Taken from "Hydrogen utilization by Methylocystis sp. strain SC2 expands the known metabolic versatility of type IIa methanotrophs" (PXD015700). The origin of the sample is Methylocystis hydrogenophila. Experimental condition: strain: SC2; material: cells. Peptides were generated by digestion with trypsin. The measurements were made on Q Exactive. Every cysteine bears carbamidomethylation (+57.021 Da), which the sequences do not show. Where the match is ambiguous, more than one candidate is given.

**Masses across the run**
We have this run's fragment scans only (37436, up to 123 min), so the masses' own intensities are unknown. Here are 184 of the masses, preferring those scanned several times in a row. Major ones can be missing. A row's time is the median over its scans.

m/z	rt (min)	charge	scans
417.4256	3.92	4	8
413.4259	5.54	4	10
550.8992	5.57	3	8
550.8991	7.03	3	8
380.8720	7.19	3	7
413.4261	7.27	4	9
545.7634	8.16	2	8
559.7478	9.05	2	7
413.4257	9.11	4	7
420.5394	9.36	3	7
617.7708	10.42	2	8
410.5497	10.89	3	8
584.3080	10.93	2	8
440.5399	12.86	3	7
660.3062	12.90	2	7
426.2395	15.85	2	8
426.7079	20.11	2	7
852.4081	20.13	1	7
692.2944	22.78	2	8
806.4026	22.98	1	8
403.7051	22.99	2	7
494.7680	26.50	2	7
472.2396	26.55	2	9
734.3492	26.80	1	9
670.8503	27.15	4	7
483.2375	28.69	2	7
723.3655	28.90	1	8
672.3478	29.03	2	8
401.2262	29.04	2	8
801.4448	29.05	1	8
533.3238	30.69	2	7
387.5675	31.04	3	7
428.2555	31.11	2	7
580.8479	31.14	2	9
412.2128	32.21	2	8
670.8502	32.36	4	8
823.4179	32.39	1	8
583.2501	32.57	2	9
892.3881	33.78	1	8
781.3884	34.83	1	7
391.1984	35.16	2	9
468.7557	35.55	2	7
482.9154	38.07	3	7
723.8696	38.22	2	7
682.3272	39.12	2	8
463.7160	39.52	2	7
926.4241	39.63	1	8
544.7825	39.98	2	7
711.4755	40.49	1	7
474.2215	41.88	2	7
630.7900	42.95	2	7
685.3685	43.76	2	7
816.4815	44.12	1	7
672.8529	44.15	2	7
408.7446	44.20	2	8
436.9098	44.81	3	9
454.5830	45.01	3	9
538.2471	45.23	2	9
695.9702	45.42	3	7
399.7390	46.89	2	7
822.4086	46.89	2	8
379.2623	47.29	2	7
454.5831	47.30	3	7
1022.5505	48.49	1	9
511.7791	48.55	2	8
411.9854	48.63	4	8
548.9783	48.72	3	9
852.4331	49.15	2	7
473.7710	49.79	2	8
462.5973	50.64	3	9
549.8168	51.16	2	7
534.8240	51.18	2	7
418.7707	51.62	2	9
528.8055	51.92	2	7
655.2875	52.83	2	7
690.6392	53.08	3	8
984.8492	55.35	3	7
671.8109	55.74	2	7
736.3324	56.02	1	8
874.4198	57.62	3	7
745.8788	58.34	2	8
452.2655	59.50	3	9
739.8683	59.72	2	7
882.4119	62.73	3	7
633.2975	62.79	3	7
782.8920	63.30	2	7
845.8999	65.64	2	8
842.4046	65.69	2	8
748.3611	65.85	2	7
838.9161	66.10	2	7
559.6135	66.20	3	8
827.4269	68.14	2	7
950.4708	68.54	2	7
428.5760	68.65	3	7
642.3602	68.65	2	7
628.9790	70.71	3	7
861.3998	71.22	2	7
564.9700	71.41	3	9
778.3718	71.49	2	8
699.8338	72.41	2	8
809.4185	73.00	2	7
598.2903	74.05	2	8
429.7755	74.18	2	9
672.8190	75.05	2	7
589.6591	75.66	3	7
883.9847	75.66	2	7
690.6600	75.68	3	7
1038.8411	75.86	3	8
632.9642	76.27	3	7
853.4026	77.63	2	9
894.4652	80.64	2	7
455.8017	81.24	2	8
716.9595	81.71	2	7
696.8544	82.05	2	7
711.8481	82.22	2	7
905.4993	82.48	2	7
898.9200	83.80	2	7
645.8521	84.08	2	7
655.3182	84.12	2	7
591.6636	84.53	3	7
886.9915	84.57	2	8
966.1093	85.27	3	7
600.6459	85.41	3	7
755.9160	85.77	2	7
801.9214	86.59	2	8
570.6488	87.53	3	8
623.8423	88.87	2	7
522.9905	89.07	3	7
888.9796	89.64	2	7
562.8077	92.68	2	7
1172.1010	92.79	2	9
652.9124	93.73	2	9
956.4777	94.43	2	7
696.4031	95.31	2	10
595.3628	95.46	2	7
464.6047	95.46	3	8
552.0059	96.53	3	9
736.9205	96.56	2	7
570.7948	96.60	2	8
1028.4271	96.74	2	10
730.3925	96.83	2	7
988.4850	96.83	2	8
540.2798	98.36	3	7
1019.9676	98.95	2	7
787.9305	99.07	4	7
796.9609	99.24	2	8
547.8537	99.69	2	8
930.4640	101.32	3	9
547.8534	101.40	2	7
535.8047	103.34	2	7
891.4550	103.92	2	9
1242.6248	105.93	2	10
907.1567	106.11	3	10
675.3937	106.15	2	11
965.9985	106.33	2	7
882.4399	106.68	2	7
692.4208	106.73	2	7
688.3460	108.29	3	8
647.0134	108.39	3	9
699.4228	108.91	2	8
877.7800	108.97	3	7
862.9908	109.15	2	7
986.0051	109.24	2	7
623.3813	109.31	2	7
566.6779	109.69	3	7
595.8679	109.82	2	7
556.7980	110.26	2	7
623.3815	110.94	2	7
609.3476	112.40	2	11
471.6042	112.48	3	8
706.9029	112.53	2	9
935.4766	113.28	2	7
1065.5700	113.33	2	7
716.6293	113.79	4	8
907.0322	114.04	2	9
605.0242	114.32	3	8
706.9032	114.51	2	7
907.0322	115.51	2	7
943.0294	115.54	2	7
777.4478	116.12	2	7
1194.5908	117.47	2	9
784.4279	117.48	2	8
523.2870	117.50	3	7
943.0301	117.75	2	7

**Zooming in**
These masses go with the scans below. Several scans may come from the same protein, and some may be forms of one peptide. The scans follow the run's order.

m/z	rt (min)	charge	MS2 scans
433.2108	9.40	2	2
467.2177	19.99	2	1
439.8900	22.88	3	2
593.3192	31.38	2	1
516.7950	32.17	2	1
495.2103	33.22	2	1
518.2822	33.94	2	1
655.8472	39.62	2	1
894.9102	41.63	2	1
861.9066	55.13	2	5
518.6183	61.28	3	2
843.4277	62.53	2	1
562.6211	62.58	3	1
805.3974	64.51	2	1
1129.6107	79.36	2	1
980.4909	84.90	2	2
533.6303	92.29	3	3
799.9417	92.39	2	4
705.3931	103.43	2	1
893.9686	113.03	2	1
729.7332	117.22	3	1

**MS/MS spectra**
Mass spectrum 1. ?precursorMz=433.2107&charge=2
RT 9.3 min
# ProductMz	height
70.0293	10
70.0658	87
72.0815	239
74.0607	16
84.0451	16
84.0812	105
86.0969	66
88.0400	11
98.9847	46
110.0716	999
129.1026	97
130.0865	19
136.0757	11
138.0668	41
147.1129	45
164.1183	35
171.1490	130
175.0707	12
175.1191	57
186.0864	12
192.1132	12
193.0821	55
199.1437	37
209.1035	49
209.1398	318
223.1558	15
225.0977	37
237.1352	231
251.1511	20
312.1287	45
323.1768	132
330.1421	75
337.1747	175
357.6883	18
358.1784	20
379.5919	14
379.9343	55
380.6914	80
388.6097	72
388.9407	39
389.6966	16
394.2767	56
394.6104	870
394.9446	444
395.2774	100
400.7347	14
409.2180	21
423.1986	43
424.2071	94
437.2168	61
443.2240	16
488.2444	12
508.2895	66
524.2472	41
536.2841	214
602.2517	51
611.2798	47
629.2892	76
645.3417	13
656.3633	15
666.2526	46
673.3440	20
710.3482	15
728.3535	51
Sequence: HVGELHSS
Confidence in the match: confident
From: Bacterioferritin (bfr, A0A3G8M880, Methylocystis rosea)
Peaks accounted for: 110.0716 = imm(H), 209.1398 = a2, 72.0815 = imm(V), 237.1352 = b2, 536.2841 = b5, 337.1747 = b6++, 424.2071 = prec-H2O++, 380.6914 = b7++, 629.2892 = y6, 330.1421 = y3, 86.0969 = imm(L/I), 508.2895 = a5, 437.2168 = GELH internal, 193.0821 = y2, 728.3535 = y7, 611.2798 = y6-H2O, 312.1287 = y3-H2O, 423.1986 = b4, 225.0977 = HS internal, 673.3440 = b6, 251.1511 = LH internal, 443.2240 = y4, 84.0451 = imm(E-H2O), 223.1558 = LH-CO internal, 710.3482 = y7-H2O, 175.0707 = y2-H2O, 88.0400 = y1-H2O

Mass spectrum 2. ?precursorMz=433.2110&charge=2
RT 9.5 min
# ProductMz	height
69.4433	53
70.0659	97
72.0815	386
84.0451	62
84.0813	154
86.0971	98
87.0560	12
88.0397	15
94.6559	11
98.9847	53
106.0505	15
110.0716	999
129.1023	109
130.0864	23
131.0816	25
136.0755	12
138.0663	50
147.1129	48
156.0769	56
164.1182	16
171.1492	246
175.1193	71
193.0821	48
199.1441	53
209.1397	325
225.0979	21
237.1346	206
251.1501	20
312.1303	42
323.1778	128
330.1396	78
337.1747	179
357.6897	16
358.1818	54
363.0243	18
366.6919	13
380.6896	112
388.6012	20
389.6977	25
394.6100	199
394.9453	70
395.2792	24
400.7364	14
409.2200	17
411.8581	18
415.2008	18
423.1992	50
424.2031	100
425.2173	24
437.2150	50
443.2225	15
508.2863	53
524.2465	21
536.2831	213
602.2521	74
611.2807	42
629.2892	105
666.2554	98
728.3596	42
Same precursor as scan 1 and at about the same time. The peaks in common include that scan's b5, b6++, b7++, y2, y3, y4, y6 and y7.
Sequence: HVGELHSS
Confidence in the match: confident
From: Bacterioferritin (bfr, A0A3G8M880, Methylocystis rosea)
Peaks accounted for: 110.0716 = imm(H), 72.0815 = imm(V), 209.1397 = a2, 536.2831 = b5, 237.1346 = b2, 337.1747 = b6++, 380.6896 = b7++, 629.2892 = y6, 424.2031 = prec-H2O++, 86.0971 = imm(L/I), 330.1396 = y3, 84.0451 = imm(E-H2O), 508.2863 = a5, 437.2150 = GELH internal, 423.1992 = b4, 193.0821 = y2, 312.1303 = y3-H2O, 728.3596 = y7, 611.2807 = y6-H2O, 425.2173 = y4-H2O, 225.0979 = HS internal, 251.1501 = LH internal, 106.0505 = y1, 443.2225 = y4, 88.0397 = y1-H2O

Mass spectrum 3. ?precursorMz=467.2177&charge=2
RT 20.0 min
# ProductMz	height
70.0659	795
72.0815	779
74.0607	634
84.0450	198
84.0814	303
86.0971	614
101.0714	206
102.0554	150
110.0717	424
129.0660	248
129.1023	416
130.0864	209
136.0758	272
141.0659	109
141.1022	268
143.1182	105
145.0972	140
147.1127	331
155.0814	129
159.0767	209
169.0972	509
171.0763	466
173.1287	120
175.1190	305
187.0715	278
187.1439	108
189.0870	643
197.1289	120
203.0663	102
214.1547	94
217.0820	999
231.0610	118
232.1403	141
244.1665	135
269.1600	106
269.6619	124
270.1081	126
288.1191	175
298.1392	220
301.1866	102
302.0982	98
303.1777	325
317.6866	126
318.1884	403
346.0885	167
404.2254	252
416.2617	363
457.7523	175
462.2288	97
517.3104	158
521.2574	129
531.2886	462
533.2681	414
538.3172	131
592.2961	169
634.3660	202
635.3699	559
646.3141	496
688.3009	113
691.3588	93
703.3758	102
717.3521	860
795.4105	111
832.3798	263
Sequence: DDDALAASR
Confidence in the match: probable
From: Alpha/beta fold hydrolase (F7D13_10680, A0ABX6EJ41, Methylocystis rosea)
Peaks accounted for: 86.0971 = imm(L/I), 175.1190 = y1, 404.2254 = y4, 346.0885 = b3, 517.3104 = y5, 231.0610 = b2, 203.0663 = a2, 703.3758 = y7

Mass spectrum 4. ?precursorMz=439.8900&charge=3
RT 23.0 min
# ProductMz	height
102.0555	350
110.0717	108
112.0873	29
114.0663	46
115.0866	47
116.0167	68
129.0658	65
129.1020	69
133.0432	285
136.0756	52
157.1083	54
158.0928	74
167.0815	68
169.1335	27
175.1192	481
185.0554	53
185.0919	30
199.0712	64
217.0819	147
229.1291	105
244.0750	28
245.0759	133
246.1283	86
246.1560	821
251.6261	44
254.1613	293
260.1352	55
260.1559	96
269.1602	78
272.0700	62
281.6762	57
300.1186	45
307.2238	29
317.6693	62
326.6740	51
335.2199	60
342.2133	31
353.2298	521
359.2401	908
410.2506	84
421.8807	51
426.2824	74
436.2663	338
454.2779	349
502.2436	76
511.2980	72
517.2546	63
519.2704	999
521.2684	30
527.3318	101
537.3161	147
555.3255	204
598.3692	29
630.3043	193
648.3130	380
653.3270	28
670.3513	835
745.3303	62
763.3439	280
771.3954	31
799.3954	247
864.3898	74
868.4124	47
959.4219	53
Sequence: unidentified

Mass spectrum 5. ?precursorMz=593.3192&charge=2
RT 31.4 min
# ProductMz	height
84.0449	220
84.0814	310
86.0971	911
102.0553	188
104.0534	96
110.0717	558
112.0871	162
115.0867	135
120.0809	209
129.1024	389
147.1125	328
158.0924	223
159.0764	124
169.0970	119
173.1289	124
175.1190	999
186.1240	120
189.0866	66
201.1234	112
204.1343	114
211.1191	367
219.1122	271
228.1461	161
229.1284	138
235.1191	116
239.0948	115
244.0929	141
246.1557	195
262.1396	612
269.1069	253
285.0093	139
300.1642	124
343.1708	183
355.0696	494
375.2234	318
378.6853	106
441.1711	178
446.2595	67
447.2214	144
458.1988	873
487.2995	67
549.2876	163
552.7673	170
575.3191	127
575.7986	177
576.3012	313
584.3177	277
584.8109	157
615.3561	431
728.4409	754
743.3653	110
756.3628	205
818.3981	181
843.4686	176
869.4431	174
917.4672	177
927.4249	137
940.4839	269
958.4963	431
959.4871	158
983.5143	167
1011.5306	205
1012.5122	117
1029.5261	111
Sequence: ARDDIGAGIAAR
Confidence in the match: probable
Next best: ARDDIGAGLAAR - unlikely
These differ only by I and L, which have the same mass.
From: DUF2380 domain-containing protein (EHO51_02335, A0A3G8M3S8, Methylocystis rosea)
Peaks accounted for (top candidate): 175.1190 = y1, 86.0971 = imm(L/I), 458.1988 = b4, 728.4409 = y8, 615.3561 = y7, 958.4963 = y10, 211.1191 = b2-NH3, 584.3177 = prec-H2O++, 940.4839 = b10, 158.0924 = y1-NH3, 756.3628 = b8, 1011.5306 = b11, 246.1557 = y2, 343.1708 = b3, 441.1711 = b4-NH3, 843.4686 = y9, 869.4431 = b9, 549.2876 = y11-NH3++, 112.0871 = imm(R-NH3), 228.1461 = b2, 584.8109 = prec-NH3++, 229.1284 = y2-NH3, 300.1642 = y3-NH3, 378.6853 = b8++, 487.2995 = y5

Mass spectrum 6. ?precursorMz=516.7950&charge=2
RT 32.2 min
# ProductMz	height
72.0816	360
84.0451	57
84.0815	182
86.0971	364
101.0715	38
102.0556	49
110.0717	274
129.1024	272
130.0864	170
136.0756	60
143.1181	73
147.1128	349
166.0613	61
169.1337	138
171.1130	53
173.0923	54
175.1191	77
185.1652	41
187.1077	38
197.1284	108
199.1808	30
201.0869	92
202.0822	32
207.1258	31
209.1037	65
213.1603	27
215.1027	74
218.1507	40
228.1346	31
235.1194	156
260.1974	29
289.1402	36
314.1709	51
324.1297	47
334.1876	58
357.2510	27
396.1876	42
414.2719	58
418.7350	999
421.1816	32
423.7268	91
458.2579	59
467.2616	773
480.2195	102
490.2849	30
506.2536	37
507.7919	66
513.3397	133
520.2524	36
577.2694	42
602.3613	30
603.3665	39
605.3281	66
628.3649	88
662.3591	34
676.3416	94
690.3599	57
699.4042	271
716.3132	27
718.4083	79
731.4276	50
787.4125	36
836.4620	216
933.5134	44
Sequence: VPHADVGPIK
Confidence in the match: confident
From: Glutathione-dependent formaldehyde dehydrogenase (EHO51_05650, A0A3G8M3N3, Methylocystis rosea)
Peaks accounted for: 418.7350 = y8++, 467.2616 = y9++, 86.0971 = imm(L/I), 72.0816 = imm(V), 147.1128 = y1, 110.0717 = imm(H), 129.1024 = y1-H2O, 699.4042 = y7, 836.4620 = y8, 84.0815 = imm(K-NH3), 130.0864 = y1-NH3, 235.1194 = PH internal, 169.1337 = a2, 513.3397 = y5, 197.1284 = b2, 676.3416 = b7, 628.3649 = y6, 215.1027 = DV internal, 507.7919 = prec-H2O++, 209.1037 = HA internal, 458.2579 = y9-H2O++, 334.1876 = b3, 414.2719 = y4, 324.1297 = HAD internal, 933.5134 = y9, 577.2694 = PHADVG internal, 187.1077 = DV-CO internal, 520.2524 = b5, 421.1816 = PHAD internal, 207.1258 = PH-CO internal, 260.1974 = y2, 357.2510 = y3

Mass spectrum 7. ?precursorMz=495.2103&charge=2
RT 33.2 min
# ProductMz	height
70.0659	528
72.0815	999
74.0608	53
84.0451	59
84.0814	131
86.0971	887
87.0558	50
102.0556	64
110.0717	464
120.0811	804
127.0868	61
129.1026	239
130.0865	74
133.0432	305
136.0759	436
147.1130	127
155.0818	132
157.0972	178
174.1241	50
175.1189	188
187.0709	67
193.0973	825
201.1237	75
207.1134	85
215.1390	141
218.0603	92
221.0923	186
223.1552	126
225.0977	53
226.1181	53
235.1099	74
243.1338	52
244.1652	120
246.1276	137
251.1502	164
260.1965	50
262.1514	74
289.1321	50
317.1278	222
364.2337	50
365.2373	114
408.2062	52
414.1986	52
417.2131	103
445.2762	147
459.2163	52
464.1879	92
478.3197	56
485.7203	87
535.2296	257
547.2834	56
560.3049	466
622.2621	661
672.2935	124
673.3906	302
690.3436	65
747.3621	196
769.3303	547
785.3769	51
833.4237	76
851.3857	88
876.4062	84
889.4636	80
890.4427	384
Sequence: GYFSACER
Confidence in the match: confident
From: Glutathione-dependent formaldehyde dehydrogenase (EHO51_05650, A0A3G8M3N3, Methylocystis rosea)
Peaks accounted for: 193.0973 = a2, 120.0811 = imm(F), 622.2621 = y5, 769.3303 = y6, 136.0759 = imm(Y), 133.0432 = imm(C(cam)), 535.2296 = y4, 175.1189 = y1, 221.0923 = b2, 464.1879 = y3, 102.0556 = imm(E), 84.0451 = imm(E-H2O)

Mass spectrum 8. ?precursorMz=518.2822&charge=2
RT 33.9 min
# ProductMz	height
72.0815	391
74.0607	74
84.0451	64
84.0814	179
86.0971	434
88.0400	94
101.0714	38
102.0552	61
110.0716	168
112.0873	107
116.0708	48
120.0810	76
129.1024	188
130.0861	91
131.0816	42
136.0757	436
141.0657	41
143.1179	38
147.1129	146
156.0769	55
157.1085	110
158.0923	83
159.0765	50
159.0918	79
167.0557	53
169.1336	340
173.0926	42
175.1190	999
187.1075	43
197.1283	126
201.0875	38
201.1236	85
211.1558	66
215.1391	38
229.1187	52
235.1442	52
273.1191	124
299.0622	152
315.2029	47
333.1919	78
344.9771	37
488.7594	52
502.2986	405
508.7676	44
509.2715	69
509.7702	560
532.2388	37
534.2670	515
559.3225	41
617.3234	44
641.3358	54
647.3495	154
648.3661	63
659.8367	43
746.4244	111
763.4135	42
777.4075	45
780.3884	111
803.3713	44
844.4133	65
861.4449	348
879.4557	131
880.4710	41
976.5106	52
Sequence: no confident match

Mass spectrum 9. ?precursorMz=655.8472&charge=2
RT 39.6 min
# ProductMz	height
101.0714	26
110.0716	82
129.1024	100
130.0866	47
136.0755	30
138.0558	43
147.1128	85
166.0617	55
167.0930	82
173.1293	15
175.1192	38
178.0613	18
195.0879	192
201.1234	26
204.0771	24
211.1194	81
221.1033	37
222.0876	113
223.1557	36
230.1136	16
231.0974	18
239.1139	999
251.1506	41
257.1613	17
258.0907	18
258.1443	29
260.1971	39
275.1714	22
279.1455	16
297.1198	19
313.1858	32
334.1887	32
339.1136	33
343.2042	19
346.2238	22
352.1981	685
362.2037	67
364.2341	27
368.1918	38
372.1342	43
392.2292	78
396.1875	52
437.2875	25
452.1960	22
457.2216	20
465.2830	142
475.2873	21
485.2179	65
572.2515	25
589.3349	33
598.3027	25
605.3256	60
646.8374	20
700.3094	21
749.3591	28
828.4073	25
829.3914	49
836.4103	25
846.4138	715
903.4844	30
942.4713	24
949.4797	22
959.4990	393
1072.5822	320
Sequence: THILPCNLSQK
Confidence in the match: confident
From: 3-oxoacyl-[acyl-carrier-protein] reductase (fabG, A0ABX6EHI8, Methylocystis rosea)
Peaks accounted for: 239.1139 = b2, 846.4138 = y7, 352.1981 = b3, 959.4990 = y8, 1072.5822 = y9, 465.2830 = b4, 129.1024 = y1-H2O, 147.1128 = y1, 110.0716 = imm(H), 211.1194 = a2, 362.2037 = y3, 485.2179 = LPCN internal, 605.3256 = y10++, 829.3914 = y7-NH3, 130.0866 = y1-NH3, 372.1342 = PCN internal, 251.1506 = HI internal, 221.1033 = b2-H2O, 223.1557 = HI-CO internal, 589.3349 = y5, 334.1887 = b3-H2O, 258.1443 = y2-NH3, 749.3591 = y6, 364.2341 = HIL internal, 101.0714 = imm(Q), 201.1234 = LS internal, 836.4103 = b7, 437.2875 = a4, 572.2515 = PCNLS internal, 828.4073 = y7-H2O, 942.4713 = y8-NH3, 275.1714 = y2, 700.3094 = PCNLSQ internal, 475.2873 = y4, 646.8374 = prec-H2O++, 258.0907 = PC internal, 257.1613 = y2-H2O, 173.1293 = LS-CO internal

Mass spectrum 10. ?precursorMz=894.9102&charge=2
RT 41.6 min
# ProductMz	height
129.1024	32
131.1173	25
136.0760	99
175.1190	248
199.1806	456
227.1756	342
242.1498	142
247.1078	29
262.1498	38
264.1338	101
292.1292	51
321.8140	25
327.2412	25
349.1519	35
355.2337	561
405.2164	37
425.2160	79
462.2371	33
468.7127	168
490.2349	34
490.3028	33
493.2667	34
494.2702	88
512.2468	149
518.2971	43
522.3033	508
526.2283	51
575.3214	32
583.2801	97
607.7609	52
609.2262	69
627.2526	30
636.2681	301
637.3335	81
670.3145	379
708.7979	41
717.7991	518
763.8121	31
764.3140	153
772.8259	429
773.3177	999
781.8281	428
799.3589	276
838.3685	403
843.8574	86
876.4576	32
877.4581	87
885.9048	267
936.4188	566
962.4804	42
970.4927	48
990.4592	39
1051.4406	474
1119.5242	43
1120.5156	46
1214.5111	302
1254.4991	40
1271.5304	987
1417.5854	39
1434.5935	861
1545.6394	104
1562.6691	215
Sequence: LLQYGYDHESASYSR
Confidence in the match: confident
From: Alpha/beta fold hydrolase (F7D13_10680, A0ABX6EJ41, Methylocystis rosea)
Peaks accounted for: 773.3177 = y13-NH3++, 1271.5304 = y11, 1434.5935 = y12, 936.4188 = y8, 355.2337 = b3, 717.7991 = y12++, 1051.4406 = y9, 199.1806 = a2, 772.8259 = y13-H2O++, 781.8281 = y13++, 838.3685 = y14++, 670.3145 = y6, 227.1756 = b2, 1214.5111 = y10, 636.2681 = y11++, 799.3589 = y7, 885.9048 = prec-H2O++, 175.1190 = y1, 1562.6691 = y13, 468.7127 = y8++, 512.2468 = y4, 242.1498 = LQ internal, 1545.6394 = y13-NH3, 264.1338 = QY-CO internal, 136.0760 = imm(Y), 583.2801 = y5, 425.2160 = y3, 607.7609 = y10++, 526.2283 = y9++, 292.1292 = QY internal, 1119.5242 = b9, 518.2971 = b4, 962.4804 = a8, 708.7979 = y12-H2O++, 1254.4991 = y11-NH3, 1417.5854 = y12-NH3, 990.4592 = b8, 262.1498 = y2, 405.2164 = LQY internal, 349.1519 = QYG internal, 462.2371 = LQYG internal, 490.3028 = a4, 575.3214 = b5, 327.2412 = a3

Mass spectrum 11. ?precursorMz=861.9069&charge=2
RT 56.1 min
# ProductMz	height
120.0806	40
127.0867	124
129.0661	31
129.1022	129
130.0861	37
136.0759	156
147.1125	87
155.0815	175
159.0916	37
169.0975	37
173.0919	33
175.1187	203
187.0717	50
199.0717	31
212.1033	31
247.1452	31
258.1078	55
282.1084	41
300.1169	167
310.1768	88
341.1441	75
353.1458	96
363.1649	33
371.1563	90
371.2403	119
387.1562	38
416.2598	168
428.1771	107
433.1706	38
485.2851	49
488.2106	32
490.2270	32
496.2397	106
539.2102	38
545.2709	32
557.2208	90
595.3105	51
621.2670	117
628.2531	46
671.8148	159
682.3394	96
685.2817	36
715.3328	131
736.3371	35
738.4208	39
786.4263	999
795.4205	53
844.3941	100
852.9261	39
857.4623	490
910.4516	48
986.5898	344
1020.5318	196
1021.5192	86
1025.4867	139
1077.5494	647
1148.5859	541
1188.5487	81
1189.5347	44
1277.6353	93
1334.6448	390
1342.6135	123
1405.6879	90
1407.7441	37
Sequence: none found

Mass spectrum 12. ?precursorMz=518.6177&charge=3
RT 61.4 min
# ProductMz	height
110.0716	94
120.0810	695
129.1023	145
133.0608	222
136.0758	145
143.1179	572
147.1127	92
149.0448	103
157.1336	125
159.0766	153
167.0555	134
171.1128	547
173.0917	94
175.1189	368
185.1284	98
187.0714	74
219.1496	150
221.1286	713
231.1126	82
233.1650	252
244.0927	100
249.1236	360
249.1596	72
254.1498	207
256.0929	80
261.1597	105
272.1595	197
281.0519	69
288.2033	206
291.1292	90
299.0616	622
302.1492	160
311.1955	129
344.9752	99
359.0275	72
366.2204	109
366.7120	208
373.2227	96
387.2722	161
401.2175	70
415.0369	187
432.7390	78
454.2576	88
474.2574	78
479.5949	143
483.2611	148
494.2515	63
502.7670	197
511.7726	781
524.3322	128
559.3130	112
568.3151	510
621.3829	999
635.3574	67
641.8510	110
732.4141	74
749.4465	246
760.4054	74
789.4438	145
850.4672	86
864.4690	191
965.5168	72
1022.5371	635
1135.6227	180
Sequence: VATFLGTDQPHVLR
Confidence in the match: confident
From: Glutathione-dependent formaldehyde dehydrogenase (EHO51_05650, A0A3G8M3N3, Methylocystis rosea)
Peaks accounted for: 621.3829 = y5, 511.7726 = y9++, 221.1286 = TF-CO internal, 120.0810 = imm(F), 1022.5371 = y9, 143.1179 = a2, 171.1128 = b2, 568.3151 = y10++, 175.1189 = y1, 249.1236 = TF internal, 233.1650 = FL-CO internal, 749.4465 = y6, 366.7120 = y6-NH3++, 254.1498 = b3-H2O, 288.2033 = y2, 502.7670 = y9-H2O++, 272.1595 = b3, 864.4690 = y7, 1135.6227 = y10, 387.2722 = y3, 159.0766 = GT internal, 483.2611 = y8++, 311.1955 = y5++, 524.3322 = y4, 559.3130 = y10-H2O++, 641.8510 = y11++, 261.1597 = FL internal, 244.0927 = DQ internal, 173.0917 = AT internal, 110.0716 = imm(H), 231.1126 = TF-H2O internal, 474.2574 = y8-H2O++, 432.7390 = y7++, 732.4141 = y6-NH3, 965.5168 = y8, 401.2175 = b4-H2O

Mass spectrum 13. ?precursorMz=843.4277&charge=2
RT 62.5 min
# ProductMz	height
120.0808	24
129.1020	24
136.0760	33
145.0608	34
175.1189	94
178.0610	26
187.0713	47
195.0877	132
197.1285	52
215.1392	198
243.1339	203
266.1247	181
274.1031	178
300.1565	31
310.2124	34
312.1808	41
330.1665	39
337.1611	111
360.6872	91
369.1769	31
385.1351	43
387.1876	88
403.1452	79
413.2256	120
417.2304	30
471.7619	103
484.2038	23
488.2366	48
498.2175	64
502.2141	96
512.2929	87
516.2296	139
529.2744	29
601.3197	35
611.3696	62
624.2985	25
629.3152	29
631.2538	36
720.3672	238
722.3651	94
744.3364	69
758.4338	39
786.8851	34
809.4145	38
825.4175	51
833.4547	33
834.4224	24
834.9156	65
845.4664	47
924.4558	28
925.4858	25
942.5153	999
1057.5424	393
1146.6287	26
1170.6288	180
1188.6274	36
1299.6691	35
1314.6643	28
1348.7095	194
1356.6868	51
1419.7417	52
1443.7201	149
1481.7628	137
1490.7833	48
Sequence: not identified

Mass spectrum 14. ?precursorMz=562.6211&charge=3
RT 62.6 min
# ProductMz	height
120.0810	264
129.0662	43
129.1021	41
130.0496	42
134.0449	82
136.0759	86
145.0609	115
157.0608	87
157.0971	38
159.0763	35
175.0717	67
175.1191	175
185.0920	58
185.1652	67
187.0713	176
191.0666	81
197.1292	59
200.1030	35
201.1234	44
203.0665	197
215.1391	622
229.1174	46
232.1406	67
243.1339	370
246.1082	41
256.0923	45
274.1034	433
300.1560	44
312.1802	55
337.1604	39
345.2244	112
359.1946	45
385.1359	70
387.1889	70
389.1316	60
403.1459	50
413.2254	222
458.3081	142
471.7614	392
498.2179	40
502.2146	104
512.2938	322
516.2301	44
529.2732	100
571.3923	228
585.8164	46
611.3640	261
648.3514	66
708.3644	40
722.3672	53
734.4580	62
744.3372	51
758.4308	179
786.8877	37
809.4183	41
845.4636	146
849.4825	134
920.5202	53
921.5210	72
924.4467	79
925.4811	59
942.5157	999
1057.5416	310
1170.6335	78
Sequence: no peptide assigned

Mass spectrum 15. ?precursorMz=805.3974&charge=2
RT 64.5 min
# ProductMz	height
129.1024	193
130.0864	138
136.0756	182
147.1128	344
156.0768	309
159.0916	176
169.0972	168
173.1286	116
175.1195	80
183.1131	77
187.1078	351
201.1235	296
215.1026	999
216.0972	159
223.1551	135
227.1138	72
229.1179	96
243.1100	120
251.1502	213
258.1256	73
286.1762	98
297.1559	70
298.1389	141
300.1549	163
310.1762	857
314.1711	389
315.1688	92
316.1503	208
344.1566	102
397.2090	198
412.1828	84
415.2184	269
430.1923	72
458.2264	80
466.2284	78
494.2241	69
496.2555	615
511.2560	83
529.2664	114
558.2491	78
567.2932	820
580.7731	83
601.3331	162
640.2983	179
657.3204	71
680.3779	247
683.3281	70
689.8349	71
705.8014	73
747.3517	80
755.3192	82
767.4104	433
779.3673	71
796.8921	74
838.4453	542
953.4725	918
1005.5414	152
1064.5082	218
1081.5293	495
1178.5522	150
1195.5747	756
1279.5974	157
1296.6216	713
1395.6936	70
Sequence: no reliable match

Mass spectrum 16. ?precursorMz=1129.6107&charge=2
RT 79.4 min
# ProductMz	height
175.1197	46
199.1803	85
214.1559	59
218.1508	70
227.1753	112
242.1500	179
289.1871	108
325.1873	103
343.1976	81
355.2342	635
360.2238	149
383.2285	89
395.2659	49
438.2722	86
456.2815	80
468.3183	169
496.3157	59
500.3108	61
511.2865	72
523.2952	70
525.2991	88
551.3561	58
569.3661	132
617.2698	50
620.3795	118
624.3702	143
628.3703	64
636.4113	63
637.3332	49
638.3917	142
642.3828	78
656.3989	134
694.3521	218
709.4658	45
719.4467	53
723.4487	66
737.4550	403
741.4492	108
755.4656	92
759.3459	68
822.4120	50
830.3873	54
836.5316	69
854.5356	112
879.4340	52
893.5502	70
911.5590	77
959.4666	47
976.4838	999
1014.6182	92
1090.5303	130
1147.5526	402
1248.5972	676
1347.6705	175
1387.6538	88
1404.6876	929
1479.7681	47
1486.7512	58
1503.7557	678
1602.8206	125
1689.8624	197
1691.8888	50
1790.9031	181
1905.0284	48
Sequence: IIQITSVVGVTGNPGQGNYAAAK
Confidence in the match: confident
From: 3-oxoacyl-[acyl-carrier-protein] reductase (fabG, A0ABX6EHI8, Methylocystis rosea)
Peaks accounted for: 976.4838 = y10, 1404.6876 = y15, 1503.7557 = y16, 1248.5972 = y13, 355.2342 = b3, 737.4550 = b7-H2O, 1147.5526 = y12, 694.3521 = y7, 1689.8624 = y18, 1790.9031 = y19, 242.1500 = IQ internal, 1347.6705 = y14, 468.3183 = b4, 360.2238 = y4, 638.3917 = b6-H2O, 656.3989 = b6, 569.3661 = b5, 1090.5303 = y11, 1602.8206 = y17, 227.1753 = b2, 854.5356 = b8, 289.1871 = y3, 755.4656 = b7, 1387.6538 = y15-NH3, 199.1803 = a2, 343.1976 = y4-NH3, 456.2815 = IQIT internal, 911.5590 = b9, 218.1508 = y2, 893.5502 = b9-H2O, 836.5316 = b8-H2O, 214.1559 = IQ-CO internal, 551.3561 = b5-H2O, 879.4340 = y9, 617.2698 = PGQGNY internal, 822.4120 = y8, 637.3332 = y6, 959.4666 = y10-NH3

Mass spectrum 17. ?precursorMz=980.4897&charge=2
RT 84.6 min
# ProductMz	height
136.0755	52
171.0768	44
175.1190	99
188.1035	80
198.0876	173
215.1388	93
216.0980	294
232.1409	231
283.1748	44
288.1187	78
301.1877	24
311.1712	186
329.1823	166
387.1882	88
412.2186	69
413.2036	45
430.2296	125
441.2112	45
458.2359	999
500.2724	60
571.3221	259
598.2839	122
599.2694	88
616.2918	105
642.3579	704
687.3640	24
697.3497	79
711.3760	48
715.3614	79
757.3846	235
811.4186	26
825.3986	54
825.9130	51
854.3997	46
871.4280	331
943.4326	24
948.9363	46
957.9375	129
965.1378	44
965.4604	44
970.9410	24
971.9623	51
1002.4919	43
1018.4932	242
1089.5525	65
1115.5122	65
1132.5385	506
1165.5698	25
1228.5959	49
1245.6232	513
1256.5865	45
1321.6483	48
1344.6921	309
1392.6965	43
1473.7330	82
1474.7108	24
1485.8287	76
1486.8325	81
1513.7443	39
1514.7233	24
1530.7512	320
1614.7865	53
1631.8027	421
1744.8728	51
Sequence: none found

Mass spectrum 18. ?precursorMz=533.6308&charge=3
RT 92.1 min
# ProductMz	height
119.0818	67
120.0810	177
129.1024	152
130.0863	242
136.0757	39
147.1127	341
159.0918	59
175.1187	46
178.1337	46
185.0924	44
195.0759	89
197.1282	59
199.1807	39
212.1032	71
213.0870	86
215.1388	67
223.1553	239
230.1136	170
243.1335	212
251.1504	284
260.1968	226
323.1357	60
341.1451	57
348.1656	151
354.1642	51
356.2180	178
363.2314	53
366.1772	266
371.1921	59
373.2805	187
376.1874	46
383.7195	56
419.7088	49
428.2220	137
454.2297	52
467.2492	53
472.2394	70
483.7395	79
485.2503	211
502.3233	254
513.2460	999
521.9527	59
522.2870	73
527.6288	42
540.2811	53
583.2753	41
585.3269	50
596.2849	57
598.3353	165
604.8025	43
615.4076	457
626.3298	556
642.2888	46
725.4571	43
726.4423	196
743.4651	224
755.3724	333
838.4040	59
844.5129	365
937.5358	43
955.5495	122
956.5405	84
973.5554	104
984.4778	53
Sequence: HIDFLETQLELIK
Confidence in the match: confident
From: Bacterioferritin (bfr, A0A3G8M880, Methylocystis rosea)
Peaks accounted for: 513.2460 = b4, 626.3298 = b5, 615.4076 = y5, 844.5129 = y7, 147.1127 = y1, 755.3724 = b6, 251.1504 = b2, 366.1772 = b3, 502.3233 = y4, 130.0863 = y1-NH3, 223.1553 = a2, 260.1968 = y2, 743.4651 = y6, 243.1335 = LE internal, 485.2503 = a4, 726.4423 = y6-NH3, 373.2805 = y3, 356.2180 = LEL internal, 120.0810 = imm(F), 230.1136 = TQ internal, 598.3353 = a5, 129.1024 = y1-H2O, 348.1656 = b3-H2O, 955.5495 = y8-H2O, 973.5554 = y8, 483.7395 = b8-H2O++, 212.1032 = TQ-H2O internal, 472.2394 = LETQ internal, 215.1388 = LE-CO internal, 838.4040 = b7-H2O, 371.1921 = QLE internal, 984.4778 = b8, 363.2314 = y6-H2O++, 540.2811 = b9-H2O++, 419.7088 = b7-H2O++, 376.1874 = IDF internal, 604.8025 = b10-H2O++, 725.4571 = y6-H2O, 527.6288 = prec-H2O+++

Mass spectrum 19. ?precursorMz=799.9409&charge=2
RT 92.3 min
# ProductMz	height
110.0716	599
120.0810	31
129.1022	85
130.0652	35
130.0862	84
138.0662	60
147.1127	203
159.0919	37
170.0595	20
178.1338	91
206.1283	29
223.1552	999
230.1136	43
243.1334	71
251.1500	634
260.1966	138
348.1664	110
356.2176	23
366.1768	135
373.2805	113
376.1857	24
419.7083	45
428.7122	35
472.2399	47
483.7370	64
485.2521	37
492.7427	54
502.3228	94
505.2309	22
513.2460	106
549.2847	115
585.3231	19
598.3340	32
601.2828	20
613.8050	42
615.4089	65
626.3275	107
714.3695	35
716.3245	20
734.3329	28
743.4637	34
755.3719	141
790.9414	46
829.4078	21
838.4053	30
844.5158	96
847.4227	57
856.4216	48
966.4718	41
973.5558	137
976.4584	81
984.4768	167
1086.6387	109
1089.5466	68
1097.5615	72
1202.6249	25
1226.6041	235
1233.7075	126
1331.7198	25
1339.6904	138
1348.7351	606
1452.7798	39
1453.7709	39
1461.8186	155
Same neutral mass as scan 18, at another charge and at about the same time. Recurring here: that scan's y1, y2, y3, y4, y5, y6, y7 and y8.
Sequence: HIDFLETQLELIK
Confidence in the match: confident
From: Bacterioferritin (bfr, A0A3G8M880, Methylocystis rosea)
Peaks accounted for: 223.1552 = a2, 251.1500 = b2, 1348.7351 = y11, 110.0716 = imm(H), 1226.6041 = b10, 147.1127 = y1, 984.4768 = b8, 1461.8186 = y12, 755.3719 = b6, 1339.6904 = b11, 260.1966 = y2, 973.5558 = y8, 366.1768 = b3, 1233.7075 = y10, 549.2847 = b9++, 373.2805 = y3, 348.1664 = b3-H2O, 1086.6387 = y9, 626.3275 = b5, 513.2460 = b4, 844.5158 = y7, 502.3228 = y4, 129.1022 = y1-H2O, 130.0862 = y1-NH3, 1097.5615 = b9, 243.1334 = LE internal, 615.4089 = y5, 483.7370 = b8-H2O++, 492.7427 = b8++, 856.4216 = b7, 472.2399 = LETQ internal, 790.9414 = prec-H2O++, 419.7083 = b7-H2O++, 230.1136 = TQ internal, 613.8050 = b10++, 966.4718 = b8-H2O, 1453.7709 = b12 isotope, 1452.7798 = b12, 485.2521 = a4, 428.7122 = b7++, 743.4637 = y6, 598.3340 = a5, 120.0810 = imm(F), 838.4053 = b7-H2O, 1331.7198 = y11-NH3, 376.1857 = IDF internal, 356.2176 = LEL internal, 505.2309 = DFLE internal

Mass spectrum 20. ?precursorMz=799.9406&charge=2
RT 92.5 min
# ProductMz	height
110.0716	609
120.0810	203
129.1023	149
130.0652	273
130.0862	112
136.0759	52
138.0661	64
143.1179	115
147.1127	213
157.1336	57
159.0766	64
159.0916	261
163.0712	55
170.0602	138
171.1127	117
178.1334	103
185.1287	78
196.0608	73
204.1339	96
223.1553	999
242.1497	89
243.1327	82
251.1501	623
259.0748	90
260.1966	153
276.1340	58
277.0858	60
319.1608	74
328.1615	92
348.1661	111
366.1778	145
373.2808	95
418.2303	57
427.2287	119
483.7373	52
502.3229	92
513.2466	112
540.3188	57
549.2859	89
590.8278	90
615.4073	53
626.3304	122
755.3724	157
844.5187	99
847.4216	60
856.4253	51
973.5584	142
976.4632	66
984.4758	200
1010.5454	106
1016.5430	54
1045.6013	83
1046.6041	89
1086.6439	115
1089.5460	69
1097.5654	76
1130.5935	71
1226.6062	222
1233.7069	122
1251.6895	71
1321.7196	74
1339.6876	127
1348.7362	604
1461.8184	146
Same precursor as scan 19 and at about the same time. Recurring here: that scan's y4, y5, y7, y8, y9, y10, y11 and y12.
Sequence: HIDFLETQLELIK
Confidence in the match: confident
From: Bacterioferritin (bfr, A0A3G8M880, Methylocystis rosea)
Peaks accounted for: 223.1553 = a2, 251.1501 = b2, 110.0716 = imm(H), 1348.7362 = y11, 1226.6062 = b10, 147.1127 = y1, 120.0810 = imm(F), 984.4758 = b8, 755.3724 = b6, 260.1966 = y2, 129.1023 = y1-H2O, 1461.8184 = y12, 366.1778 = b3, 973.5584 = y8, 1339.6876 = b11, 1233.7069 = y10, 626.3304 = b5, 1086.6439 = y9, 130.0862 = y1-NH3, 513.2466 = b4, 348.1661 = b3-H2O, 844.5187 = y7, 373.2808 = y3, 502.3229 = y4, 242.1497 = QL internal, 549.2859 = b9++, 243.1327 = LE internal, 1097.5654 = b9, 615.4073 = y5, 483.7373 = b8-H2O++, 856.4253 = b7

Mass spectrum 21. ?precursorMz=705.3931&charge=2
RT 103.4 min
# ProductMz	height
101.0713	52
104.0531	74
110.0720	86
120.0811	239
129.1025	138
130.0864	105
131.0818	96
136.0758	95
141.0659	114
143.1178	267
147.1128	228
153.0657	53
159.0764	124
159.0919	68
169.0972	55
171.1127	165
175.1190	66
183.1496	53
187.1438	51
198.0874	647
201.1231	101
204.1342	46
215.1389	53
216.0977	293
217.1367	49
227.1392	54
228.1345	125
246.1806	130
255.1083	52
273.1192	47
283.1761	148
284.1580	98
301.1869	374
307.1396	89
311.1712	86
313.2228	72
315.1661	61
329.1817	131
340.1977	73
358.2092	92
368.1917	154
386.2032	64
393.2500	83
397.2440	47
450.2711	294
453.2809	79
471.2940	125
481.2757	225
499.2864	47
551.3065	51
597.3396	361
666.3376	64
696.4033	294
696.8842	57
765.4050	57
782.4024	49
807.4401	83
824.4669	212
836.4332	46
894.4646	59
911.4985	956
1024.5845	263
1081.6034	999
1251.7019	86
Sequence: GTGLGLSQVFGFVK
Confidence in the match: confident
From: histidine kinase (F7D13_05890, A0ABX6EMG4, Methylocystis rosea)
Peaks accounted for: 1081.6034 = y10, 911.4985 = y8, 198.0874 = b3-H2O, 301.1869 = a4, 597.3396 = y5, 450.2711 = y4, 696.4033 = y6, 216.0977 = b3, 143.1178 = GL-CO internal, 1024.5845 = y9, 120.0811 = imm(F), 147.1128 = y1, 481.2757 = b6-H2O, 824.4669 = y7, 171.1127 = GL internal, 368.1917 = b5-H2O, 129.1025 = y1-H2O, 329.1817 = b4, 246.1806 = y2, 228.1345 = QV internal, 471.2940 = a6, 159.0764 = b2, 141.0659 = b2-H2O, 130.0864 = y1-NH3, 201.1231 = LS internal, 131.0818 = a2, 358.2092 = a5, 311.1712 = b4-H2O, 1251.7019 = y12, 393.2500 = y3, 807.4401 = y7-NH3, 386.2032 = b5, 315.1661 = SQV internal, 894.4646 = y8-NH3, 696.8842 = prec-NH3++, 101.0713 = imm(Q), 499.2864 = b6

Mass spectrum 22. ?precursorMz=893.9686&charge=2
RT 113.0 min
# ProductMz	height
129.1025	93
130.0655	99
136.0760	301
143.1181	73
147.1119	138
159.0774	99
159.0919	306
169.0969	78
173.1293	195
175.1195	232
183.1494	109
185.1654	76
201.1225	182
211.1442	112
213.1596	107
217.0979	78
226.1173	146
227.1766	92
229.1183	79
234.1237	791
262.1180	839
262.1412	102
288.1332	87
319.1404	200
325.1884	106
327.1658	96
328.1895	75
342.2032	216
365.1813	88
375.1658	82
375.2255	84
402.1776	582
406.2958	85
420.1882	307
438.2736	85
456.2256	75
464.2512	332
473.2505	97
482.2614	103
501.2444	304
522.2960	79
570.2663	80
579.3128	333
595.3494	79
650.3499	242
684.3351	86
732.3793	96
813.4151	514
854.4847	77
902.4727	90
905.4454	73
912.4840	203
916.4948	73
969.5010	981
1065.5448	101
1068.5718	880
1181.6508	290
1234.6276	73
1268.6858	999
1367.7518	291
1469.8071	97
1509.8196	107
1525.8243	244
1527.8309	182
Sequence: NFGTVSIVGVYAGFLDK
Confidence in the match: confident
From: Glutathione-dependent formaldehyde dehydrogenase (EHO51_05650, A0A3G8M3N3, Methylocystis rosea)
Peaks accounted for: 1268.6858 = y12, 969.5010 = y9, 1068.5718 = y10, 262.1180 = b2, 234.1237 = a2, 402.1776 = b4-H2O, 813.4151 = y7, 579.3128 = y5, 420.1882 = b4, 501.2444 = b5-H2O, 136.0760 = imm(Y), 1367.7518 = y13, 1181.6508 = y11, 1525.8243 = b15, 650.3499 = y6, 912.4840 = y8, 319.1404 = b3, 173.1293 = TV-CO internal, 201.1225 = TV internal, 147.1119 = y1, 213.1596 = IV internal, 262.1412 = y2, 159.0774 = GT internal, 129.1025 = y1-H2O, 375.2255 = y3, 522.2960 = y4, 229.1183 = LD internal, 185.1654 = IV-CO internal

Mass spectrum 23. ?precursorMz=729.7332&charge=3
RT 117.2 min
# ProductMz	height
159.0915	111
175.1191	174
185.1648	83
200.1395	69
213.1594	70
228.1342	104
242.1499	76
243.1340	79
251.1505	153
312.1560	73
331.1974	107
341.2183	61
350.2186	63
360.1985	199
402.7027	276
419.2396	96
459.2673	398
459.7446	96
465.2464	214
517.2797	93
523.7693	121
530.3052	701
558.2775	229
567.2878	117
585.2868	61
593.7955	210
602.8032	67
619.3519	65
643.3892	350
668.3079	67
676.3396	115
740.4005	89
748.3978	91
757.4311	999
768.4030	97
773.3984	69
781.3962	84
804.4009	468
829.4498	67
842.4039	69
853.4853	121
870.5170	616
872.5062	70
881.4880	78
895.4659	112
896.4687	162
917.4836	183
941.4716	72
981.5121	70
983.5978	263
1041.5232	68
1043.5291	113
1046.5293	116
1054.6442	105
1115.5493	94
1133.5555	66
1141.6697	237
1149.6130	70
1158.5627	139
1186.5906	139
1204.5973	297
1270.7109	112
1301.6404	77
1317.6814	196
Sequence: IHVDPNQLESAILNLAVNAR
Confidence in the match: confident
From: histidine kinase (F7D13_05890, A0ABX6EMG4, Methylocystis rosea)
Peaks accounted for: 757.4311 = y7, 530.3052 = y5, 870.5170 = y8, 804.4009 = b7, 459.2673 = y4, 643.3892 = y6, 1204.5973 = b11, 402.7027 = b7++, 983.5978 = y9, 1141.6697 = y11, 558.2775 = b10-H2O++, 465.2464 = b4, 593.7955 = b11-H2O++, 360.1985 = y3, 1317.6814 = b12, 917.4836 = b8, 175.1191 = y1, 251.1505 = b2, 1186.5906 = b11-H2O, 853.4853 = y8-NH3, 523.7693 = b9++, 567.2878 = b10++, 1046.5293 = b9, 676.3396 = b6, 1270.7109 = y12, 1054.6442 = y10, 228.1342 = LN internal, 1115.5493 = b10-H2O, 740.4005 = y7-NH3, 243.1340 = LE internal, 312.1560 = VDP internal, 200.1395 = LN-CO internal, 602.8032 = b11++, 829.4498 = b15++, 1133.5555 = b10, 350.2186 = b3, 341.2183 = ILN internal
Apparently also in the isolation window: AVAAQSGEQVVFSWIVWPSK/3 at m/z 730.38, with 242.1499 = b3, 331.1974 = y3, 517.2797 = y4, 842.4039 = b9, 941.4716 = b10, 1149.6130 = y9

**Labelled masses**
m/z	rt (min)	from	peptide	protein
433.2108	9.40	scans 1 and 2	HVGELHSS	bfr
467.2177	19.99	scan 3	DDDALAASR	Alpha/beta fold hydrolase (A0ABX6EJ41)
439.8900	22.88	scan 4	no label	-
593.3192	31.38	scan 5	ARDDIGAGIAAR	DUF2380 domain-containing protein (A0A3G8M3S8)
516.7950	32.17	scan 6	VPHADVGPIK	Glutathione-dependent formaldehyde dehydrogenase (A0A3G8M3N3)
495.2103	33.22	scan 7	GYFSACER	Glutathione-dependent formaldehyde dehydrogenase (A0A3G8M3N3)
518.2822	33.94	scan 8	no label	-
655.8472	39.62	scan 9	THILPCNLSQK	fabG
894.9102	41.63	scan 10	LLQYGYDHESASYSR	Alpha/beta fold hydrolase (A0ABX6EJ41)
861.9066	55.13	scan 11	no label	-
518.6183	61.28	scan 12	VATFLGTDQPHVLR	Glutathione-dependent formaldehyde dehydrogenase (A0A3G8M3N3)
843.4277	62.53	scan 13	no label	-
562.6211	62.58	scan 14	no label	-
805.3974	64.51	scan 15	no label	-
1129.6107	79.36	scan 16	IIQITSVVGVTGNPGQGNYAAAK	fabG
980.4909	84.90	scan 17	no label	-
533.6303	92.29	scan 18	HIDFLETQLELIK	bfr
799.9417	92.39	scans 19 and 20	HIDFLETQLELIK	bfr
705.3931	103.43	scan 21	GTGLGLSQVFGFVK	histidine kinase (A0ABX6EMG4)
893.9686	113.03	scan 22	NFGTVSIVGVYAGFLDK	Glutathione-dependent formaldehyde dehydrogenase (A0A3G8M3N3)
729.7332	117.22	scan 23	IHVDPNQLESAILNLAVNAR	histidine kinase (A0ABX6EMG4)

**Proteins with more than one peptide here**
- Scans 1, 2, 18, 19 and 20: 2 peptides of Bacterioferritin (bfr, A0A3G8M880, Methylocystis rosea). These scans cover residues 130-142 and 153-160 of its 160 residues.
- Scans 3 and 10: 2 peptides of Alpha/beta fold hydrolase (F7D13_10680, A0ABX6EJ41, Methylocystis rosea). These scans cover residues 172-186 and 272-280 of its 406 residues.
- Scans 6, 7, 12 and 22: 4 peptides of Glutathione-dependent formaldehyde dehydrogenase (EHO51_05650, A0A3G8M3N3, Methylocystis rosea). These scans cover residues 99-106, 145-154, 280-293 and 301-317 of its 389 residues.
- Scans 9 and 16: 2 peptides of 3-oxoacyl-[acyl-carrier-protein] reductase (fabG, A0ABX6EHI8, Methylocystis rosea). These scans cover residues 54-64 and 134-156 of its 245 residues.
- Scans 21 and 23: 2 peptides of histidine kinase (F7D13_05890, A0ABX6EMG4, Methylocystis rosea). These scans cover residues 317-336 and 403-416 of its 589 residues.